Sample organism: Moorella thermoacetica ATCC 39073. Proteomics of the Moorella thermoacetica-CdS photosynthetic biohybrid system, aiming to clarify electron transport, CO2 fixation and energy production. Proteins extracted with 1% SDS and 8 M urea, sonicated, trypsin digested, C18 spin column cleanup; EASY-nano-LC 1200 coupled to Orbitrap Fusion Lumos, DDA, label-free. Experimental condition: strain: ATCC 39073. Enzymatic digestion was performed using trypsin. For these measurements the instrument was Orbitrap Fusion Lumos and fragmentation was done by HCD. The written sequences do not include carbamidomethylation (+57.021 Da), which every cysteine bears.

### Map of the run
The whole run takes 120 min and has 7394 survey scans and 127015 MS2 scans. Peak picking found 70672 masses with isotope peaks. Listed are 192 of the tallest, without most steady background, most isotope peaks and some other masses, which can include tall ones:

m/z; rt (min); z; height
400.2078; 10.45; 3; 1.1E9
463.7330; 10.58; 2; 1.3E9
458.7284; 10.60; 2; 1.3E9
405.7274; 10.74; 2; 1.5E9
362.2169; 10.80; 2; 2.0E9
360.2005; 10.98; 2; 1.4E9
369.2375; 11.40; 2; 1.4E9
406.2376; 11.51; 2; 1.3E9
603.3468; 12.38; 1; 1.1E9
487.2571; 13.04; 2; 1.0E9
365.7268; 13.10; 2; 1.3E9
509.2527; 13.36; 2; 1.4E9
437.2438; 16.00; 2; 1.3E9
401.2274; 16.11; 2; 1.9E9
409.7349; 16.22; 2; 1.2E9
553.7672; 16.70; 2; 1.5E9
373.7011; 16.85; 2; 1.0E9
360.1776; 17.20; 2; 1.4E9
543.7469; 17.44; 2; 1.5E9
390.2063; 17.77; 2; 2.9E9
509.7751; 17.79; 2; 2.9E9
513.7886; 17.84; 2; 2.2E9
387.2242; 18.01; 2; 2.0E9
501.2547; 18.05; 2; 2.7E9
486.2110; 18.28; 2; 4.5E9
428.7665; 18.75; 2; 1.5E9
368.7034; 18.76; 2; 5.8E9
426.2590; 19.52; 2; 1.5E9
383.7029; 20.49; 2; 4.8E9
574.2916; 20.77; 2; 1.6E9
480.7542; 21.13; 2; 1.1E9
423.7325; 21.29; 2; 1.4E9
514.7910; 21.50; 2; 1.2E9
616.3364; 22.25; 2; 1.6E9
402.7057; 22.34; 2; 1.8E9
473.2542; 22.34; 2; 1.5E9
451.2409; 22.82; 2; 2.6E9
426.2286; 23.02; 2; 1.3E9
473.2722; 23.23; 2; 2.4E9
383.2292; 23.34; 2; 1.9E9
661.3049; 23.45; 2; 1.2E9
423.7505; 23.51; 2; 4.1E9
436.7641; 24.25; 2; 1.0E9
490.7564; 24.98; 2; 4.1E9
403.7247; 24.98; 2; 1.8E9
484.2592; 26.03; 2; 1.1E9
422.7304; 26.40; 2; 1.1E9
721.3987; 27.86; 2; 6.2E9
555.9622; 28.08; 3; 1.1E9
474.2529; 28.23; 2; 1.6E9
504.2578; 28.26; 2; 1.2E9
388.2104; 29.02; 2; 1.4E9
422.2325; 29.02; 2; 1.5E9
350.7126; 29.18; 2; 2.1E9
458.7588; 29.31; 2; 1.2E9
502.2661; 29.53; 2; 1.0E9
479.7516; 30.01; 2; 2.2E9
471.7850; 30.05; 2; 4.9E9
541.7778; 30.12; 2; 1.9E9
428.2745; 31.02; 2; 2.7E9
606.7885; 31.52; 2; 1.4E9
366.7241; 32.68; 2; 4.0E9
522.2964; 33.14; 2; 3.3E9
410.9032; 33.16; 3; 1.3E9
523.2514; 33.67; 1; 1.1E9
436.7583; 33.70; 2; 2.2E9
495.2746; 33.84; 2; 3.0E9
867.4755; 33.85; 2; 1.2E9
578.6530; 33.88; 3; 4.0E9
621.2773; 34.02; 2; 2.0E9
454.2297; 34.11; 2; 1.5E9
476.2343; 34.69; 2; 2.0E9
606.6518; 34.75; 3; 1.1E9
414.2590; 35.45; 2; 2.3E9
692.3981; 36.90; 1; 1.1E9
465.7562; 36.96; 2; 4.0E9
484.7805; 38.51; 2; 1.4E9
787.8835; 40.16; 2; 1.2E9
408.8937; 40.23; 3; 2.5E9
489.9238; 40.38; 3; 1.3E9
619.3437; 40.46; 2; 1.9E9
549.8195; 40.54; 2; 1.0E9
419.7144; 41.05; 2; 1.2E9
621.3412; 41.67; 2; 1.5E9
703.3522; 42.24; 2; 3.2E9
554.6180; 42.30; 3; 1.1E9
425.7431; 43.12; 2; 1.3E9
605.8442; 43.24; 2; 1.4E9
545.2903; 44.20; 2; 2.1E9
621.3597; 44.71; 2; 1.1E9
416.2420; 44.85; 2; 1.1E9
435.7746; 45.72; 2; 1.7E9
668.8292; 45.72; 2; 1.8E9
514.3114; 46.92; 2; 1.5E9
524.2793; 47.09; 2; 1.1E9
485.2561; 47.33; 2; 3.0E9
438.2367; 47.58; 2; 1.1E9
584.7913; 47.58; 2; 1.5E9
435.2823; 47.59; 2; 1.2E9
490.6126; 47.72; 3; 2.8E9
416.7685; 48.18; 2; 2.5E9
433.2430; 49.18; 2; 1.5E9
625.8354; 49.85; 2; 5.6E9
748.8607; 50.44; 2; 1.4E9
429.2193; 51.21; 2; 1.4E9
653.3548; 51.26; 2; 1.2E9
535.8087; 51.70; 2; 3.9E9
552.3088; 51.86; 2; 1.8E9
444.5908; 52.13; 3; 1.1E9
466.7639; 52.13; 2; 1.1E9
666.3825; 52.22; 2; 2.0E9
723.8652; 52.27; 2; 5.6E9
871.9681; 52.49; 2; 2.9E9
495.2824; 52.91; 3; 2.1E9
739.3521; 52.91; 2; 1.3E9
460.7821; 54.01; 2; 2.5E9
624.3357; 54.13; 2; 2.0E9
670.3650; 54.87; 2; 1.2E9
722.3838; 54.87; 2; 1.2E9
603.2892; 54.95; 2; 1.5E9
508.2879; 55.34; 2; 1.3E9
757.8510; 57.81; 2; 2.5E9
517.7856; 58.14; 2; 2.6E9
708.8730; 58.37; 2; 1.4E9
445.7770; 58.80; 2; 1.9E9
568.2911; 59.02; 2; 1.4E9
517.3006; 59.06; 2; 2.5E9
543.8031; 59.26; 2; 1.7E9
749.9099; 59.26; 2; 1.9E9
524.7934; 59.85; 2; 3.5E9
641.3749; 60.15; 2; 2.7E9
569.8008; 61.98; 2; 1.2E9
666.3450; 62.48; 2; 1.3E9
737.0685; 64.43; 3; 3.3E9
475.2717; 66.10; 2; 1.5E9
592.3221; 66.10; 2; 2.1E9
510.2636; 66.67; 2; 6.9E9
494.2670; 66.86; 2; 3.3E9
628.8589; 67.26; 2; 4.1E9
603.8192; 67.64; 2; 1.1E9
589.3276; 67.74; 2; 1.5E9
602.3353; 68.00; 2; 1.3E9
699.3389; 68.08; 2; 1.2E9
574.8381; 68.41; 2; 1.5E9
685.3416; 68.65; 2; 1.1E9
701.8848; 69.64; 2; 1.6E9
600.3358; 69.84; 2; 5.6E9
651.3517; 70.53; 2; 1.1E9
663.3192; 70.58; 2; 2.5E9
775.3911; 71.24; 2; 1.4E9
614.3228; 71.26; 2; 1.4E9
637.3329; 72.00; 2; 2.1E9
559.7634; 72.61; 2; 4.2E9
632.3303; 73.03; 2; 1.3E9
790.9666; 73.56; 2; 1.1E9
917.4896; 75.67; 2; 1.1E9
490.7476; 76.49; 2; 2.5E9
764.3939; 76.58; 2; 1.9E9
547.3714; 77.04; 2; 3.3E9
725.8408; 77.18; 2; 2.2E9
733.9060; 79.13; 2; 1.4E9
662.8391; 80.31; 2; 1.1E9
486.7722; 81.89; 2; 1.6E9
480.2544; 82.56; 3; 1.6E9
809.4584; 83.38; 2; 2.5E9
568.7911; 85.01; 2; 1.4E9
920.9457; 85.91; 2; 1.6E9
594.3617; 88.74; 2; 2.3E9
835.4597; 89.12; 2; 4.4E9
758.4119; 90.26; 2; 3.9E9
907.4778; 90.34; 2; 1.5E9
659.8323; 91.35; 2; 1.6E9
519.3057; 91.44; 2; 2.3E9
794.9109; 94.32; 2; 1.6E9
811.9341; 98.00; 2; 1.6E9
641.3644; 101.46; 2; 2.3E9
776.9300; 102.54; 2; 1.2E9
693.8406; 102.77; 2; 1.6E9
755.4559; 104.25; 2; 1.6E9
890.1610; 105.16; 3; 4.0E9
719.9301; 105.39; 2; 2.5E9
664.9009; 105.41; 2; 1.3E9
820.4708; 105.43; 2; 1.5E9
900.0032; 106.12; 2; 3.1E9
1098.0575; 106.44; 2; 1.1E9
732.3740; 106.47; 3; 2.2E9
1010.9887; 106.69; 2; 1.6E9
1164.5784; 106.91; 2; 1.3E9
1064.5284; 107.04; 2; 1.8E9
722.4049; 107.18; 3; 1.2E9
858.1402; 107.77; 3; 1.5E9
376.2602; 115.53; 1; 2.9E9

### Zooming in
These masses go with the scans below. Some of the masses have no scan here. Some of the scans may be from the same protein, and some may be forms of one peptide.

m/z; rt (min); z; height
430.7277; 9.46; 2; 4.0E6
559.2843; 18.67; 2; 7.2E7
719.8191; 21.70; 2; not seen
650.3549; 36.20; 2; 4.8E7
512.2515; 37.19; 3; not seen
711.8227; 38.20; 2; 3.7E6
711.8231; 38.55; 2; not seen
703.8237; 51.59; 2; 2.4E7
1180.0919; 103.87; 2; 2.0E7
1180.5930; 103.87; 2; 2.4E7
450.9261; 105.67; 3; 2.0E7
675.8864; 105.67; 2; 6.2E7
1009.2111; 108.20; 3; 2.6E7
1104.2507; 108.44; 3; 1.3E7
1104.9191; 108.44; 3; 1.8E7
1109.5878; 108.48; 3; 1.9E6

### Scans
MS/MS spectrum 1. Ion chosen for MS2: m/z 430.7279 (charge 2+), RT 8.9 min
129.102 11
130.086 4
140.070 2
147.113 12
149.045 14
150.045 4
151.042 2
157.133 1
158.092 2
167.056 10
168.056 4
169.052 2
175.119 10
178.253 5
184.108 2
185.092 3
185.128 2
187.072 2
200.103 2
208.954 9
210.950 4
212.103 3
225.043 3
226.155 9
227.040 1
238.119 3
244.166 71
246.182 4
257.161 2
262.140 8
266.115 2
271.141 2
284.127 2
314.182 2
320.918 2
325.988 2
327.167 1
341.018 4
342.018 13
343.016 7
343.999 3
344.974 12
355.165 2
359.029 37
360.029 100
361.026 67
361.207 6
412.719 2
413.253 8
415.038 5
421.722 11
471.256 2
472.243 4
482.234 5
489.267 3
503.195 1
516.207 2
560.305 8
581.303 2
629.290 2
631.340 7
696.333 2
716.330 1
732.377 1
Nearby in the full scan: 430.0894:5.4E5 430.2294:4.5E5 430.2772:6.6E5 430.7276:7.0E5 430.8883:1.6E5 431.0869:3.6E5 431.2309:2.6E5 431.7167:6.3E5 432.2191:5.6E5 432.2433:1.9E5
Top hit: QTAAQVDK
Posterior probability: 0.90
Ion assignments:
| m/z | ion |
|---|---|
| 129.102 | y1-18 |
| 130.086 | y1-17 |
| 147.113 | y1 |
| 212.103 | b2-18 |
| 262.140 | y2 |
| 284.127 | b3-17 |
| 355.165 | b4-17 |
| 361.207 | y3 |
| 421.722 | precursor-18^2 |
| 471.256 | y4-18 |
| 472.243 | y4-17 |
| 482.234 | b5-18 |
| 489.267 | y4 |
| 560.305 | y5 |
| 581.303 | b6-18 |
| 631.340 | y6 |
| 696.333 | b7-18 |

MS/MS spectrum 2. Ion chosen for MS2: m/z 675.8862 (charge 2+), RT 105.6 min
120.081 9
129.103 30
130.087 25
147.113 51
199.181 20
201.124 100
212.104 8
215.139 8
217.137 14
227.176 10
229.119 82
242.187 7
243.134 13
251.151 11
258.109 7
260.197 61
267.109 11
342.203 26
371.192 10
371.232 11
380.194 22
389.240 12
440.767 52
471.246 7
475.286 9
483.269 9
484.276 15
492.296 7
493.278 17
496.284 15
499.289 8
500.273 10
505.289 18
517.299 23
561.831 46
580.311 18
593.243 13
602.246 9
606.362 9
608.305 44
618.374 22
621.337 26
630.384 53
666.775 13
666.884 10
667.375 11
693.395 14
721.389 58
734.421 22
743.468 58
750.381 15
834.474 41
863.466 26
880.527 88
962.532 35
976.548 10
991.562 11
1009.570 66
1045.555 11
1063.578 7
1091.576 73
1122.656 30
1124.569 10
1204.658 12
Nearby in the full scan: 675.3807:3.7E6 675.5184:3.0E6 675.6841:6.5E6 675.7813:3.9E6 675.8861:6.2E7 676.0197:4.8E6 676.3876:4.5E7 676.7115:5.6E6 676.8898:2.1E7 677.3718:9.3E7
Top hit: DLLEHLLQEIK
Posterior probability: 0.99
Ion assignments:
| m/z | ion |
|---|---|
| 129.103 | y1-18 |
| 130.087 | y1-17 |
| 147.113 | y1 |
| 199.181 | int LL-28 |
| 201.124 | a2 |
| 215.139 | int LE-28 |
| 227.176 | int LL |
| 229.119 | b2 |
| 242.187 | y2-18 |
| 243.134 | int LE |
| 251.151 | int HL |
| 258.109 | int QE |
| 260.197 | y2 |
| 267.109 | int EH |
| 342.203 | b3 |
| 371.192 | int LQE |
| 371.232 | y3-18 |
| 380.194 | int LEH |
| 389.240 | y3 |
| 440.767 | y7^2 |
| 471.246 | b4 |
| 484.276 | int LLQE |
| 492.296 | int HLLQ |
| 493.278 | int LLEH |
| 496.284 | y8-18^2 |
| 499.289 | y4-18 |
| 500.273 | y4-17 |
| 505.289 | y8^2 |
| 517.299 | y4 |
| 561.831 | y9^2 |
| 580.311 | a5 |
| 608.305 | b5 |
| 618.374 | y10^2 |
| 630.384 | y5 |
| 666.884 | precursor-18^2 |
| 667.375 | precursor-17^2 |
| 693.395 | a6 |
| 721.389 | b6 |
| 743.468 | y6 |
| 834.474 | b7 |
| 880.527 | y7 |
| 962.532 | b8 |
| 991.562 | y8-18 |
| 1009.570 | y8 |
| 1063.578 | a9 |
| 1091.576 | b9 |
| 1122.656 | y9 |
| 1204.658 | b10 |

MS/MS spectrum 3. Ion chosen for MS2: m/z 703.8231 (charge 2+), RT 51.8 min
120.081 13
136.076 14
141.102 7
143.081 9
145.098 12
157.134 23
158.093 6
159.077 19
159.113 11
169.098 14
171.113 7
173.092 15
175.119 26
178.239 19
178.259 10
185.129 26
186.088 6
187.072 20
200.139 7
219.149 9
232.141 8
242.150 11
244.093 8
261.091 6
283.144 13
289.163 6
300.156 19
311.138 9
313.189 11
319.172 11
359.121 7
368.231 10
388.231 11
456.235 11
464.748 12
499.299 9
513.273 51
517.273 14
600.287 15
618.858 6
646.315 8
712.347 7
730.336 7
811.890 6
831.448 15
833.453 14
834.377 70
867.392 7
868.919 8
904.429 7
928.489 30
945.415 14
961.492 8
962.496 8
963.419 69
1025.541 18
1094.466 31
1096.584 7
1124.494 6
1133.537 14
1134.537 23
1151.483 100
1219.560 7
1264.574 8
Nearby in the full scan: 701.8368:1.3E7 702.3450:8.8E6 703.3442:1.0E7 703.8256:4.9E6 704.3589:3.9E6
Top hit: AALGMEMGEEVNR
Posterior probability: 0.99
Ion assignments:
| m/z | ion |
|---|---|
| 143.081 | b2 |
| 158.093 | y1-17 |
| 175.119 | y1 |
| 242.150 | int ALG |
| 289.163 | y2 |
| 313.189 | b4 |
| 388.231 | y3 |
| 517.273 | y4 |
| 646.315 | y5 |
| 834.377 | y7 |
| 945.415 | y8-18 |
| 963.419 | y8 |
| 1094.466 | y9 |
| 1151.483 | y10 |
| 1264.574 | y11 |

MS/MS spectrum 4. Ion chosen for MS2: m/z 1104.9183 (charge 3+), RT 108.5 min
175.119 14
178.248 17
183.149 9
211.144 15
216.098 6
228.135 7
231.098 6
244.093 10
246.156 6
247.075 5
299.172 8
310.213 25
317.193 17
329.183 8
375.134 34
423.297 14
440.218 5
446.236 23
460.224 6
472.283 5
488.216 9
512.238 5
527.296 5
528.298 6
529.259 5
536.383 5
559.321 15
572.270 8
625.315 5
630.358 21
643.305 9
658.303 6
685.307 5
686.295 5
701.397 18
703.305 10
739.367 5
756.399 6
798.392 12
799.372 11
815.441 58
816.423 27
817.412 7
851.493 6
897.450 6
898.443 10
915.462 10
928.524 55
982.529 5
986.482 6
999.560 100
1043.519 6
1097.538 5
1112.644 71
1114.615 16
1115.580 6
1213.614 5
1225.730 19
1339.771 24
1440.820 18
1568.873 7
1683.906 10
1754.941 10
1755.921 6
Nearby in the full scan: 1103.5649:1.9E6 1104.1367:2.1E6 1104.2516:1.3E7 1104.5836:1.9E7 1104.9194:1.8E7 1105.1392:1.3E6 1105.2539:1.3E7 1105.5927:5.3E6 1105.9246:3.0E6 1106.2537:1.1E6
Top hit: MDQINTLVQAVTEIADQTNLLALNAAIEAAR at M+2
Posterior probability: 0.99
Ion assignments:
| m/z | ion |
|---|---|
| 175.119 | y1 |
| 216.098 | int NT |
| 228.135 | int IN |
| 231.098 | int TE |
| 244.093 | int DQ |
| 246.156 | y2 |
| 247.075 | b2 |
| 299.172 | int VQA |
| 317.193 | y3 |
| 329.183 | int INT |
| 375.134 | b3 |
| 446.236 | y4 |
| 460.224 | a4 |
| 488.216 | b4 |
| 559.321 | y5 |
| 630.358 | y6 |
| 701.397 | y7 |
| 703.305 | b6 |
| 799.372 | b7-17 |
| 815.441 | y8 |
| 897.450 | b8-18 |
| 898.443 | b8-17 |
| 915.462 | b8 |
| 928.524 | y9 |
| 982.529 | y10-17 |
| 999.560 | y10 |
| 1043.519 | b9 |
| 1097.538 | b10-17 |
| 1112.644 | y11 |
| 1225.730 | y12 |
| 1339.771 | y13 |
| 1440.820 | y14 |
| 1568.873 | y15 |
| 1683.906 | y16 |
| 1754.941 | y17 |

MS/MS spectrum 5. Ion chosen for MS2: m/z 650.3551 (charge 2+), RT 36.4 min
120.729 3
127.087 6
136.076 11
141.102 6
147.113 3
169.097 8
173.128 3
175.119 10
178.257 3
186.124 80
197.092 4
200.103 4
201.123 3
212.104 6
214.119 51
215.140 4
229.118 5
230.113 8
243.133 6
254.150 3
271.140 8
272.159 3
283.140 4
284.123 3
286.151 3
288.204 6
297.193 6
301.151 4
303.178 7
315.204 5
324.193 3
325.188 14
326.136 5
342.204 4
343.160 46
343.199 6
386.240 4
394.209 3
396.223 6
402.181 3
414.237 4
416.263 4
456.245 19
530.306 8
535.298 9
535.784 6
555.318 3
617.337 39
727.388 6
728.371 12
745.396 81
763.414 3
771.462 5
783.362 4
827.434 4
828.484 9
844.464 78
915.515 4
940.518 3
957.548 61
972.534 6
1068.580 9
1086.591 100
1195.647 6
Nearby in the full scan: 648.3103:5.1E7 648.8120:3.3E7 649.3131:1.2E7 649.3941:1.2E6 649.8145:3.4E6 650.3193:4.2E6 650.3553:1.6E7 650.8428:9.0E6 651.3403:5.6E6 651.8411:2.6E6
Top hit: NVELVQSNIQR
Posterior probability: 0.50
Other contenders: NVELVQSNLQR (0.50)
These differ only by I and L, which have the same mass.
Ion assignments for the first candidate:
| m/z | ion |
|---|---|
| 175.119 | y1 |
| 186.124 | a2 |
| 197.092 | b2-17 |
| 201.123 | int VE-28 |
| 214.119 | b2 |
| 215.140 | int EL-28 |
| 229.118 | int VE |
| 243.133 | int EL |
| 286.151 | y2-17 |
| 303.178 | y2 |
| 324.193 | int VEL-18 |
| 326.136 | b3-17 |
| 342.204 | int VEL |
| 343.160 | b3 |
| 416.263 | y3 |
| 456.245 | b4 |
| 530.306 | y4 |
| 555.318 | b5 |
| 617.337 | y5 |
| 727.388 | y6-18 |
| 728.371 | y6-17 |
| 745.396 | y6 |
| 827.434 | y7-17 |
| 844.464 | y7 |
| 940.518 | y8-17 |
| 957.548 | y8 |
| 1068.580 | y9-18 |
| 1086.591 | y9 |
Likely interfering peptide: SSGPGSGPALTLEK, charge 2, m/z 650.84; its peaks: y1 147.113, y7 771.462, y8 828.484, y9 915.515, y10 972.534

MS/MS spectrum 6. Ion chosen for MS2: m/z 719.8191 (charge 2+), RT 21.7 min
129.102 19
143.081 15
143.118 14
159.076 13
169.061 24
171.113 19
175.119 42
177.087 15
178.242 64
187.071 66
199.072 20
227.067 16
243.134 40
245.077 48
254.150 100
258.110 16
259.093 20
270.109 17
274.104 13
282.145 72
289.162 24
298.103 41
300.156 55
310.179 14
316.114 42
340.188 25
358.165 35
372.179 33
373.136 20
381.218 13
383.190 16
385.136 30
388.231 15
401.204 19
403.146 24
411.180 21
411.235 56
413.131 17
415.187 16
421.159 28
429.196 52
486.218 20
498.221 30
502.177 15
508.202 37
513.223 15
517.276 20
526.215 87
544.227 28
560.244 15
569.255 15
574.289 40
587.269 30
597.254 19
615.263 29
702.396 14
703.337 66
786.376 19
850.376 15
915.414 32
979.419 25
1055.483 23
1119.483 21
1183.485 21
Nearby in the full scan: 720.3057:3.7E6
Against scan 3, the neutral mass is about 31.99 Da heavier. Recurring here: that scan's b2, y1, y2, y3 and y4. Moved by the same mass: scan 3's y10 to 1183.485.
Top hit: AALGM[+15.9949]EM[+15.9949]GEEVNR
Posterior probability: 0.90
Ion assignments:
| m/z | ion |
|---|---|
| 143.081 | b2 |
| 175.119 | y1 |
| 289.162 | y2 |
| 388.231 | y3 |
| 517.276 | y4 |
| 703.337 | y6 |
| 786.376 | y7-64 |
| 850.376 | y7 |
| 915.414 | y8-64 |
| 979.419 | y8 |
| 1119.483 | y10-64 |
| 1183.485 | y10 |

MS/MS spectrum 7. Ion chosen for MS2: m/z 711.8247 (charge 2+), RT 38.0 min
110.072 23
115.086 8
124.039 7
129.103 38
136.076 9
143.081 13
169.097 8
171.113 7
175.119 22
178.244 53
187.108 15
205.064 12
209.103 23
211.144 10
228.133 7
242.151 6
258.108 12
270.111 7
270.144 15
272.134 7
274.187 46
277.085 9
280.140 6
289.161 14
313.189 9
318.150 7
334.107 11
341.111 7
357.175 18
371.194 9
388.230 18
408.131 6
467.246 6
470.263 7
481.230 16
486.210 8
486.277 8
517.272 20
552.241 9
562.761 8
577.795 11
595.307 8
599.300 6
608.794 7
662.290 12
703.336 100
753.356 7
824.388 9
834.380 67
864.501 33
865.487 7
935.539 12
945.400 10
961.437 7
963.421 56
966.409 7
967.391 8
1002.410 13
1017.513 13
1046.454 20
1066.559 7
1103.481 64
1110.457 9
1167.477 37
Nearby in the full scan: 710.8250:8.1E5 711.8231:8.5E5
Against scan 6, this peptide measures about 15.99 Da lighter. Shared peaks include that scan's b2, y1, y2, y3, y4 and y6. Shifted by that mass: scan 6's y7 to 834.380, y8 to 963.421, y10 to 1167.477.
Top hit: AALGM[+15.9949]EMGEEVNR
Posterior probability: 0.99
Ion assignments:
| m/z | ion |
|---|---|
| 115.086 | a2 |
| 143.081 | b2 |
| 175.119 | y1 |
| 242.151 | int ALG |
| 272.134 | y2-17 |
| 289.161 | y2 |
| 313.189 | b4 |
| 318.150 | int LGM[+15.9949] |
| 334.107 | int GM[+15.9949]E |
| 388.230 | y3 |
| 517.272 | y4 |
| 703.336 | y6 |
| 834.380 | y7 |
| 945.400 | y8-18 |
| 963.421 | y8 |
| 1046.454 | y9-64 |
| 1103.481 | y10-64 |
| 1110.457 | y9 |
| 1167.477 | y10 |

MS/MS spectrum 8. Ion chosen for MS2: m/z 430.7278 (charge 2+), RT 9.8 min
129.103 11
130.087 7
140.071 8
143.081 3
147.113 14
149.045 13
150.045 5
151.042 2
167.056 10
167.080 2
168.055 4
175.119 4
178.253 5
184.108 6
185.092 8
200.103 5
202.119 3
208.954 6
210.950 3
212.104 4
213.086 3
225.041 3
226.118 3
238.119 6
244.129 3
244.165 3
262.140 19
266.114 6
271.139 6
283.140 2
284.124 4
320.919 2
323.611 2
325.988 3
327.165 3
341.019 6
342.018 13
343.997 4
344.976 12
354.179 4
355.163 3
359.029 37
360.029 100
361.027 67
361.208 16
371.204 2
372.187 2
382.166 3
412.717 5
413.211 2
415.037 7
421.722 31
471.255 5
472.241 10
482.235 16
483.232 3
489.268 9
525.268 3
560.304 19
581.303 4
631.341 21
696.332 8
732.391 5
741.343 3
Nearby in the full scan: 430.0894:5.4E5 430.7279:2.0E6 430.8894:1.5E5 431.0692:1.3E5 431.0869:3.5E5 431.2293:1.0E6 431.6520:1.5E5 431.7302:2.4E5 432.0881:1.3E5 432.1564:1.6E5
Same precursor as scan 1. Shared peaks include that scan's y1, y2, y3, y4, y5 and y6.
Top hit: QTAAQVDK
Posterior probability: 0.99
Ion assignments:
| m/z | ion |
|---|---|
| 129.103 | y1-18 |
| 130.087 | y1-17 |
| 147.113 | y1 |
| 202.119 | a2 |
| 212.104 | b2-18 |
| 213.086 | b2-17 |
| 244.129 | y2-18 |
| 262.140 | y2 |
| 271.139 | int AAQ |
| 283.140 | b3-18 |
| 284.124 | b3-17 |
| 354.179 | b4-18 |
| 355.163 | b4-17 |
| 361.208 | y3 |
| 372.187 | b4 |
| 421.722 | precursor-18^2 |
| 471.255 | y4-18 |
| 472.241 | y4-17 |
| 482.235 | b5-18 |
| 489.268 | y4 |
| 560.304 | y5 |
| 581.303 | b6-18 |
| 631.341 | y6 |
| 696.332 | b7-18 |
| 732.391 | y7 |

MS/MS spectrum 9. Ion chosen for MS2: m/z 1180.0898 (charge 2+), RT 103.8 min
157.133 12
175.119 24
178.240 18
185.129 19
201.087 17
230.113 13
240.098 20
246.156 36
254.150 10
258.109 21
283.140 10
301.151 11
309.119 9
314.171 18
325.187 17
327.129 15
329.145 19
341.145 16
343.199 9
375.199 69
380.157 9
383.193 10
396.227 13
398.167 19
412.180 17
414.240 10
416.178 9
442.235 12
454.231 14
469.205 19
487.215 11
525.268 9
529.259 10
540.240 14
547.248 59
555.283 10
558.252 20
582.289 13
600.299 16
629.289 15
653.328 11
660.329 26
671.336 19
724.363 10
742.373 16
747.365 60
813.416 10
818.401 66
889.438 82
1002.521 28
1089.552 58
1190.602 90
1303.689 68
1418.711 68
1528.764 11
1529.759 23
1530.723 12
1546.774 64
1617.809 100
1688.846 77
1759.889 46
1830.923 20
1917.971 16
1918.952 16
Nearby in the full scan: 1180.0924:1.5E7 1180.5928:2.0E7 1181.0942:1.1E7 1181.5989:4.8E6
Top hit: LAEQSAAAAQDITSLAASIGDEAR
Posterior probability: 0.99
Ion assignments:
| m/z | ion |
|---|---|
| 157.133 | a2 |
| 175.119 | y1 |
| 185.129 | b2 |
| 201.087 | int AE |
| 230.113 | int SAA |
| 240.098 | int EQ-18 |
| 246.156 | y2 |
| 258.109 | int EQ |
| 301.151 | int SAAA |
| 314.171 | b3 |
| 329.145 | int AEQ |
| 343.199 | int SLAA |
| 375.199 | y3 |
| 416.178 | int AEQS |
| 442.235 | b4 |
| 529.259 | b5 |
| 547.248 | y5 |
| 582.289 | b6-18 |
| 600.299 | b6 |
| 653.328 | b7-18 |
| 660.329 | y6 |
| 671.336 | b7 |
| 724.363 | b8-18 |
| 742.373 | b8 |
| 747.365 | y7 |
| 813.416 | b9 |
| 818.401 | y8 |
| 889.438 | y9 |
| 1002.521 | y10 |
| 1089.552 | y11 |
| 1190.602 | y12 |
| 1303.689 | y13 |
| 1418.711 | y14 |
| 1528.764 | y15-18 |
| 1529.759 | y15-17 |
| 1546.774 | y15 |
| 1617.809 | y16 |
| 1688.846 | y17 |
| 1759.889 | y18 |
| 1830.923 | y19 |

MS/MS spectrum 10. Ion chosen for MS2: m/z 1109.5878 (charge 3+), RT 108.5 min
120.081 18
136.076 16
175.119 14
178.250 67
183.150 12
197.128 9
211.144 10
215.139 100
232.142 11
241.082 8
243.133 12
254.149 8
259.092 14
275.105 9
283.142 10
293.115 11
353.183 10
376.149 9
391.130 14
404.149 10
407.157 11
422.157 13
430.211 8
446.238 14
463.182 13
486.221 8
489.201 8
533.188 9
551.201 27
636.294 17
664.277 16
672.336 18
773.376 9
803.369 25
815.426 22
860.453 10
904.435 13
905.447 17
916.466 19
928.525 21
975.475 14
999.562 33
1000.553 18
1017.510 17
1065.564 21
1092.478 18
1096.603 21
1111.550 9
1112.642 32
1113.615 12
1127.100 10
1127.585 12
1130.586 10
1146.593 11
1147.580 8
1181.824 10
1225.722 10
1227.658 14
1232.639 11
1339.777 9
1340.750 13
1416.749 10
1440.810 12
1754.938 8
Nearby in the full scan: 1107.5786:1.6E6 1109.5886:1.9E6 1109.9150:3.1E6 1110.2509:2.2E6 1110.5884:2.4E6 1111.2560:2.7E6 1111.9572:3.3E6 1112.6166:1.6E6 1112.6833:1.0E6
Top hit: M[+15.9949]DQINTLVQAVTEIADQTNLLALNAAIEAAR
Posterior probability: 0.90
Ion assignments:
| m/z | ion |
|---|---|
| 175.119 | y1 |
| 391.130 | b3 |
| 446.238 | y4 |
| 815.426 | y8 |
| 928.525 | y9 |
| 999.562 | y10 |
| 1112.642 | y11 |
| 1225.722 | y12 |
| 1339.777 | y13 |
| 1440.810 | y14 |
| 1754.938 | y17 |

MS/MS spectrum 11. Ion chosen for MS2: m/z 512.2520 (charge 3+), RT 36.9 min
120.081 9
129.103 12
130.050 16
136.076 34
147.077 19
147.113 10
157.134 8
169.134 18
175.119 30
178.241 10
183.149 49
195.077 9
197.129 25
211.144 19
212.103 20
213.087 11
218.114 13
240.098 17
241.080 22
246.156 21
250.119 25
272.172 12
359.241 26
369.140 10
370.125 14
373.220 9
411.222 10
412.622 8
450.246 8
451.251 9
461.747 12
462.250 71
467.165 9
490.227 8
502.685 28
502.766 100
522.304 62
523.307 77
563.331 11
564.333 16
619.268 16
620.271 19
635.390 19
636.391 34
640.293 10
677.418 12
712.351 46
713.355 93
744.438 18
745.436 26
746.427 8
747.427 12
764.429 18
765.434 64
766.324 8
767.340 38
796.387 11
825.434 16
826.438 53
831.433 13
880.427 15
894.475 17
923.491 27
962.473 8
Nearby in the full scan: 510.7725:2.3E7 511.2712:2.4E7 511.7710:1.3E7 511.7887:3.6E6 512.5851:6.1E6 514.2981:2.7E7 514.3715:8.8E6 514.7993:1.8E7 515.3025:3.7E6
Top hit: AALGMEMGEEVNRK
Posterior probability: 0.90
Ion assignments:
| m/z | ion |
|---|---|
| 129.103 | y1-18 |
| 147.113 | y1 |
| 640.293 | y11^2 |
| 831.433 | y7 |
| 962.473 | y8 |
Likely interfering peptide: QEEIYLAR, charge 2, m/z 511.27; its peaks: y1 175.119, y2 246.156, y3 359.241, y4 522.304, y5 635.390, y6 764.429

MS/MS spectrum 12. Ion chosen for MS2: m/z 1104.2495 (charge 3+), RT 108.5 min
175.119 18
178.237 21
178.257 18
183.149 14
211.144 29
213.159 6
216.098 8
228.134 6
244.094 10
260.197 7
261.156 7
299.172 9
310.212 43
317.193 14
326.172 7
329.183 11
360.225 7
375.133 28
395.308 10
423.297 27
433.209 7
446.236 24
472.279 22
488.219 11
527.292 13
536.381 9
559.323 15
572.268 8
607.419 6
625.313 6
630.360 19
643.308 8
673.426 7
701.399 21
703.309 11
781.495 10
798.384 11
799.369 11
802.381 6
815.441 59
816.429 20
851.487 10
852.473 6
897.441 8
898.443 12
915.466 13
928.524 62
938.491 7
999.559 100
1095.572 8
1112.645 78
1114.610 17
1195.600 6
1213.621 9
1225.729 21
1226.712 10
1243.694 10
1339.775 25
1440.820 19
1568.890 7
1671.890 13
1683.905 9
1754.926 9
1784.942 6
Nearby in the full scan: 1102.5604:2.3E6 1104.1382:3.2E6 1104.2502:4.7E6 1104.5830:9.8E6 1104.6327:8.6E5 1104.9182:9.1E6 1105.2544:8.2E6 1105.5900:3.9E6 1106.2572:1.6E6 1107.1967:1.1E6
Relative to scan 10, this peptide measures about 16.01 Da lighter. Shared peaks include that scan's y8, y9, y10, y11, y12, y13, y14 and y17.
Top hit: MDQINTLVQAVTEIADQTNLLALNAAIEAAR
Posterior probability: 0.99
Ion assignments:
| m/z | ion |
|---|---|
| 175.119 | y1 |
| 213.159 | int LV |
| 216.098 | int NT |
| 228.134 | int IN |
| 244.094 | int DQ |
| 299.172 | int VQA |
| 317.193 | y3 |
| 329.183 | int INT |
| 375.133 | b3 |
| 446.236 | y4 |
| 488.219 | b4 |
| 559.323 | y5 |
| 630.360 | y6 |
| 701.399 | y7 |
| 703.309 | b6 |
| 798.384 | b7-18 |
| 799.369 | b7-17 |
| 815.441 | y8 |
| 897.441 | b8-18 |
| 898.443 | b8-17 |
| 915.466 | b8 |
| 928.524 | y9 |
| 999.559 | y10 |
| 1112.645 | y11 |
| 1213.621 | b11 |
| 1225.729 | y12 |
| 1339.775 | y13 |
| 1440.820 | y14 |
| 1568.890 | y15 |
| 1683.905 | y16 |
| 1754.926 | y17 |

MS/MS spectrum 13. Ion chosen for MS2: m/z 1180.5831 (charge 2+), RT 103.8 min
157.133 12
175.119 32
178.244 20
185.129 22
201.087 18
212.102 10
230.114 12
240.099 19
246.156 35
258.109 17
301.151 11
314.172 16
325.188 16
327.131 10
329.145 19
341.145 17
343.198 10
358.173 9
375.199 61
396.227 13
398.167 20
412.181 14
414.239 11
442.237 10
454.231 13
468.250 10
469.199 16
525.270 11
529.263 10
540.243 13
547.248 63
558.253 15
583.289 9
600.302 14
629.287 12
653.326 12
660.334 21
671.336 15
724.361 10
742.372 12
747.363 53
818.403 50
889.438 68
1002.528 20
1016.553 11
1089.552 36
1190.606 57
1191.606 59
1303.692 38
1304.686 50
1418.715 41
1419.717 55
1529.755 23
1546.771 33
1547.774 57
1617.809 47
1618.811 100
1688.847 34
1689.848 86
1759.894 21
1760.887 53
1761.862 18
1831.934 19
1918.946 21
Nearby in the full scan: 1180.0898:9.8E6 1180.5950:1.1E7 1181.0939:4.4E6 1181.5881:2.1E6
Against scan 9, the neutral mass is about 0.99 Da heavier. Recurring here: that scan's y7, y8, y9, y10, y11, y12, y13 and y14. Shifted by that mass: scan 9's y15 to 1547.774, y16 to 1618.811, y17 to 1689.848, y18 to 1760.887, y19 to 1831.934.
Top hit: LAEQSAAAAQ[+0.9840]DITSLAASIGDEAR
Posterior probability: 0.85
Other contenders: LAEQSAAAAQDITSLAASIGDEAR at M+1 (0.05)
The 1 Da shift has two readings: isotope or deamidation.
Ion assignments for the first candidate:
| m/z | ion |
|---|---|
| 157.133 | a2 |
| 175.119 | y1 |
| 185.129 | b2 |
| 201.087 | int AE |
| 212.102 | int SAA-18 |
| 230.114 | int SAA |
| 240.099 | int EQ-18 |
| 246.156 | y2 |
| 258.109 | int EQ |
| 301.151 | int SAAA |
| 314.172 | b3 |
| 329.145 | int AEQ |
| 343.198 | int SLAA |
| 358.173 | y3-17 |
| 375.199 | y3 |
| 414.239 | a4 |
| 442.237 | b4 |
| 529.263 | b5 |
| 547.248 | y5 |
| 600.302 | b6 |
| 653.326 | b7-18 |
| 660.334 | y6 |
| 671.336 | b7 |
| 724.361 | b8-18 |
| 742.372 | b8 |
| 747.363 | y7 |
| 818.403 | y8 |
| 889.438 | y9 |
| 1002.528 | y10 |
| 1089.552 | y11 |
| 1190.606 | y12 |
| 1191.606 | y12 iso1 |
| 1303.692 | y13 |
| 1304.686 | y13 iso1 |
| 1418.715 | y14 |
| 1419.717 | y14 iso1 |
| 1529.755 | y15-18 |
| 1547.774 | y15 |
| 1618.811 | y16 |
| 1689.848 | y17 |
| 1760.887 | y18 |
| 1831.934 | y19 |
| 1918.946 | y20 |

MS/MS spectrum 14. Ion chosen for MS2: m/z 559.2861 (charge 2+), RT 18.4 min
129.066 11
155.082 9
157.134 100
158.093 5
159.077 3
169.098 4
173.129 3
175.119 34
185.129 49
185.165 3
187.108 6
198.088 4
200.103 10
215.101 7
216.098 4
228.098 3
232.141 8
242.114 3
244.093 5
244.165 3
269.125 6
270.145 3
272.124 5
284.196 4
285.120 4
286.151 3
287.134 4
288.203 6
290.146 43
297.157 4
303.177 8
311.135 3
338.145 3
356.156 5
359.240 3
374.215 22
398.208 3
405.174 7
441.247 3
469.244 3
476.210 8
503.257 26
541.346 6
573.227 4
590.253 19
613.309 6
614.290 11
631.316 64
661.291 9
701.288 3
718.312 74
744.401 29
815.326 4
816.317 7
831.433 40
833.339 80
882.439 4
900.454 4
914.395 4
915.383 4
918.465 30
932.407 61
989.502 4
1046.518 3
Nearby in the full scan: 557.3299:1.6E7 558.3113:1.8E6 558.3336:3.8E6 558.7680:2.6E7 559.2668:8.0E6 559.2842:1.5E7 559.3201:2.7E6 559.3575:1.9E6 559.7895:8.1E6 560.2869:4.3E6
Top hit: AGASSIQEAAGR
Posterior probability: 0.99
Ion assignments:
| m/z | ion |
|---|---|
| 129.066 | b2 |
| 158.093 | y1-17 |
| 175.119 | y1 |
| 198.088 | int GAS-18 |
| 200.103 | b3 |
| 216.098 | int GAS |
| 232.141 | y2 |
| 269.125 | b4-18 |
| 272.124 | int EAA |
| 286.151 | y3-17 |
| 287.134 | b4 |
| 303.177 | y3 |
| 356.156 | b5-18 |
| 374.215 | y4 |
| 469.244 | b6-18 |
| 503.257 | y5 |
| 613.309 | y6-18 |
| 614.290 | y6-17 |
| 631.316 | y6 |
| 744.401 | y7 |
| 831.433 | y8 |
| 900.454 | y9-18 |
| 918.465 | y9 |
| 989.502 | y10 |
| 1046.518 | y11 |
Likely interfering peptide: AIVDGANADDR, charge 2, m/z 558.77; its peaks: b2 185.129, b3 284.196, y2 290.146, y3 405.174, y4 476.210, y5 590.253, y6 661.291, y7 718.312, y8 833.339, y9 932.407

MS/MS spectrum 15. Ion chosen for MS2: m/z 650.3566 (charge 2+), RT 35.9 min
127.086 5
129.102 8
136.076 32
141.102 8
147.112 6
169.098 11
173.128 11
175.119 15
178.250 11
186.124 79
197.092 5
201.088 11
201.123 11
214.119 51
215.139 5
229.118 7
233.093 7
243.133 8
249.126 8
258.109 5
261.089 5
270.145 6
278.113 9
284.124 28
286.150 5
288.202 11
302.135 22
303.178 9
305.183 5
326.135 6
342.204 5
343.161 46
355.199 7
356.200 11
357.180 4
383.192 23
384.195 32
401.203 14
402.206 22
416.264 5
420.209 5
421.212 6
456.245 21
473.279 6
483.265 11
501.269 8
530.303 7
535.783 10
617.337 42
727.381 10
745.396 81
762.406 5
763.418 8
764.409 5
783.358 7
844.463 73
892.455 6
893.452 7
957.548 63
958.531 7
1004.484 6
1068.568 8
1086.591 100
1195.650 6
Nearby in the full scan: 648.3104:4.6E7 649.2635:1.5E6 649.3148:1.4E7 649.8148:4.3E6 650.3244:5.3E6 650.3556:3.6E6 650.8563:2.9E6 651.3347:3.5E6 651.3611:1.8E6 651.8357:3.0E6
Top hit: NVELVQSNIQR
Posterior probability: 0.50
Other contenders: NVELVQSNLQR (0.50)
These differ only by I and L, which have the same mass.
Ion assignments for the first candidate:
| m/z | ion |
|---|---|
| 175.119 | y1 |
| 186.124 | a2 |
| 197.092 | b2-17 |
| 201.123 | int VE-28 |
| 214.119 | b2 |
| 215.139 | int EL-28 |
| 229.118 | int VE |
| 243.133 | int EL |
| 286.150 | y2-17 |
| 303.178 | y2 |
| 326.135 | b3-17 |
| 342.204 | int VEL |
| 343.161 | b3 |
| 416.264 | y3 |
| 456.245 | b4 |
| 530.303 | y4 |
| 617.337 | y5 |
| 727.381 | y6-18 |
| 745.396 | y6 |
| 844.463 | y7 |
| 957.548 | y8 |
| 1086.591 | y9 |

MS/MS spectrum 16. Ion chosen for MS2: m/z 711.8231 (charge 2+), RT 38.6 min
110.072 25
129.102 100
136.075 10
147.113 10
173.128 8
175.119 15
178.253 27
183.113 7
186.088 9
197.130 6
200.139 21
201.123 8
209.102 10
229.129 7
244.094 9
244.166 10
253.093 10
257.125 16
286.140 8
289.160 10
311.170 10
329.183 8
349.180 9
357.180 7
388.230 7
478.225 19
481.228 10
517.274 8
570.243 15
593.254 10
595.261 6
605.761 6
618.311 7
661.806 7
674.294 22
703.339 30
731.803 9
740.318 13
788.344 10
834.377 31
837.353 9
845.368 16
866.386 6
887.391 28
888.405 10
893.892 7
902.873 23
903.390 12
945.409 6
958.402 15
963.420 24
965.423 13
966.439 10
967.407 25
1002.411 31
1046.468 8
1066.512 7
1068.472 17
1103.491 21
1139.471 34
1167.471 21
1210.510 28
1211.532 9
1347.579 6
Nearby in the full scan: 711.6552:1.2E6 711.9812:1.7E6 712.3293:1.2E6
Same precursor as scan 7. Shared peaks include that scan's y1, y2, y3, y4, y6, y7, y8 and y10.
Top hit: AALGM[+15.9949]EMGEEVNR
Posterior probability: 0.99
Ion assignments:
| m/z | ion |
|---|---|
| 175.119 | y1 |
| 289.160 | y2 |
| 388.230 | y3 |
| 517.274 | y4 |
| 703.339 | y6 |
| 834.377 | y7 |
| 945.409 | y8-18 |
| 963.420 | y8 |
| 1167.471 | y10 |

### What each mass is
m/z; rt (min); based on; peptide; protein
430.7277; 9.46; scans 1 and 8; QTAAQVDK; Methyl-accepting chemotaxis sensory transducer (Q2RGW4)
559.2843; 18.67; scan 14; AGASSIQEAAGR; Methyl-accepting chemotaxis sensory transducer (Q2RGW4)
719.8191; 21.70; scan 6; AALGM[+15.9949]EM[+15.9949]GEEVNR; Methyl-accepting chemotaxis sensory transducer (Q2RGW4)
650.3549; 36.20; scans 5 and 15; NVELVQSNIQR (I or L uncertain); Methyl-accepting chemotaxis sensory transducer (Q2RGW4)
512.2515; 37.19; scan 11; AALGMEMGEEVNRK; Methyl-accepting chemotaxis sensory transducer (Q2RGW4)
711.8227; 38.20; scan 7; AALGM[+15.9949]EMGEEVNR; Methyl-accepting chemotaxis sensory transducer (Q2RGW4)
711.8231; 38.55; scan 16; AALGM[+15.9949]EMGEEVNR; Methyl-accepting chemotaxis sensory transducer (Q2RGW4)
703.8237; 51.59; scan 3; AALGMEMGEEVNR; Methyl-accepting chemotaxis sensory transducer (Q2RGW4)
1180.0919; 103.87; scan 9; LAEQSAAAAQDITSLAASIGDEAR; Methyl-accepting chemotaxis sensory transducer (Q2RGW4)
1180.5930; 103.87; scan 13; LAEQSAAAAQ[+0.9840]DITSLAASIGDEAR; Methyl-accepting chemotaxis sensory transducer (Q2RGW4)
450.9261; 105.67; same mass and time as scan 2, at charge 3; DLLEHLLQEIK; Methyl-accepting chemotaxis sensory transducer (Q2RGW4)
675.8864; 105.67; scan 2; DLLEHLLQEIK; Methyl-accepting chemotaxis sensory transducer (Q2RGW4)
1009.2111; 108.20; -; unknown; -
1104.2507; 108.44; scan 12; MDQINTLVQAVTEIADQTNLLALNAAIEAAR; Methyl-accepting chemotaxis sensory transducer (Q2RGW4)
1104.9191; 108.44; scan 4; MDQINTLVQAVTEIADQTNLLALNAAIEAAR at M+2; Methyl-accepting chemotaxis sensory transducer (Q2RGW4)
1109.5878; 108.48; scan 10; M[+15.9949]DQINTLVQAVTEIADQTNLLALNAAIEAAR; Methyl-accepting chemotaxis sensory transducer (Q2RGW4)

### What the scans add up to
- Scans 1, 2, 3, 4, 5, 6, 7, 8, 9, 10, 11, 12, 13, 14, 15 and 16: 8 peptides of Methyl-accepting chemotaxis sensory transducer (Moth_2029, Q2RGW4). These scans cover residues 186-199, 205-227, 235-265 and 283-325 of its 552 residues.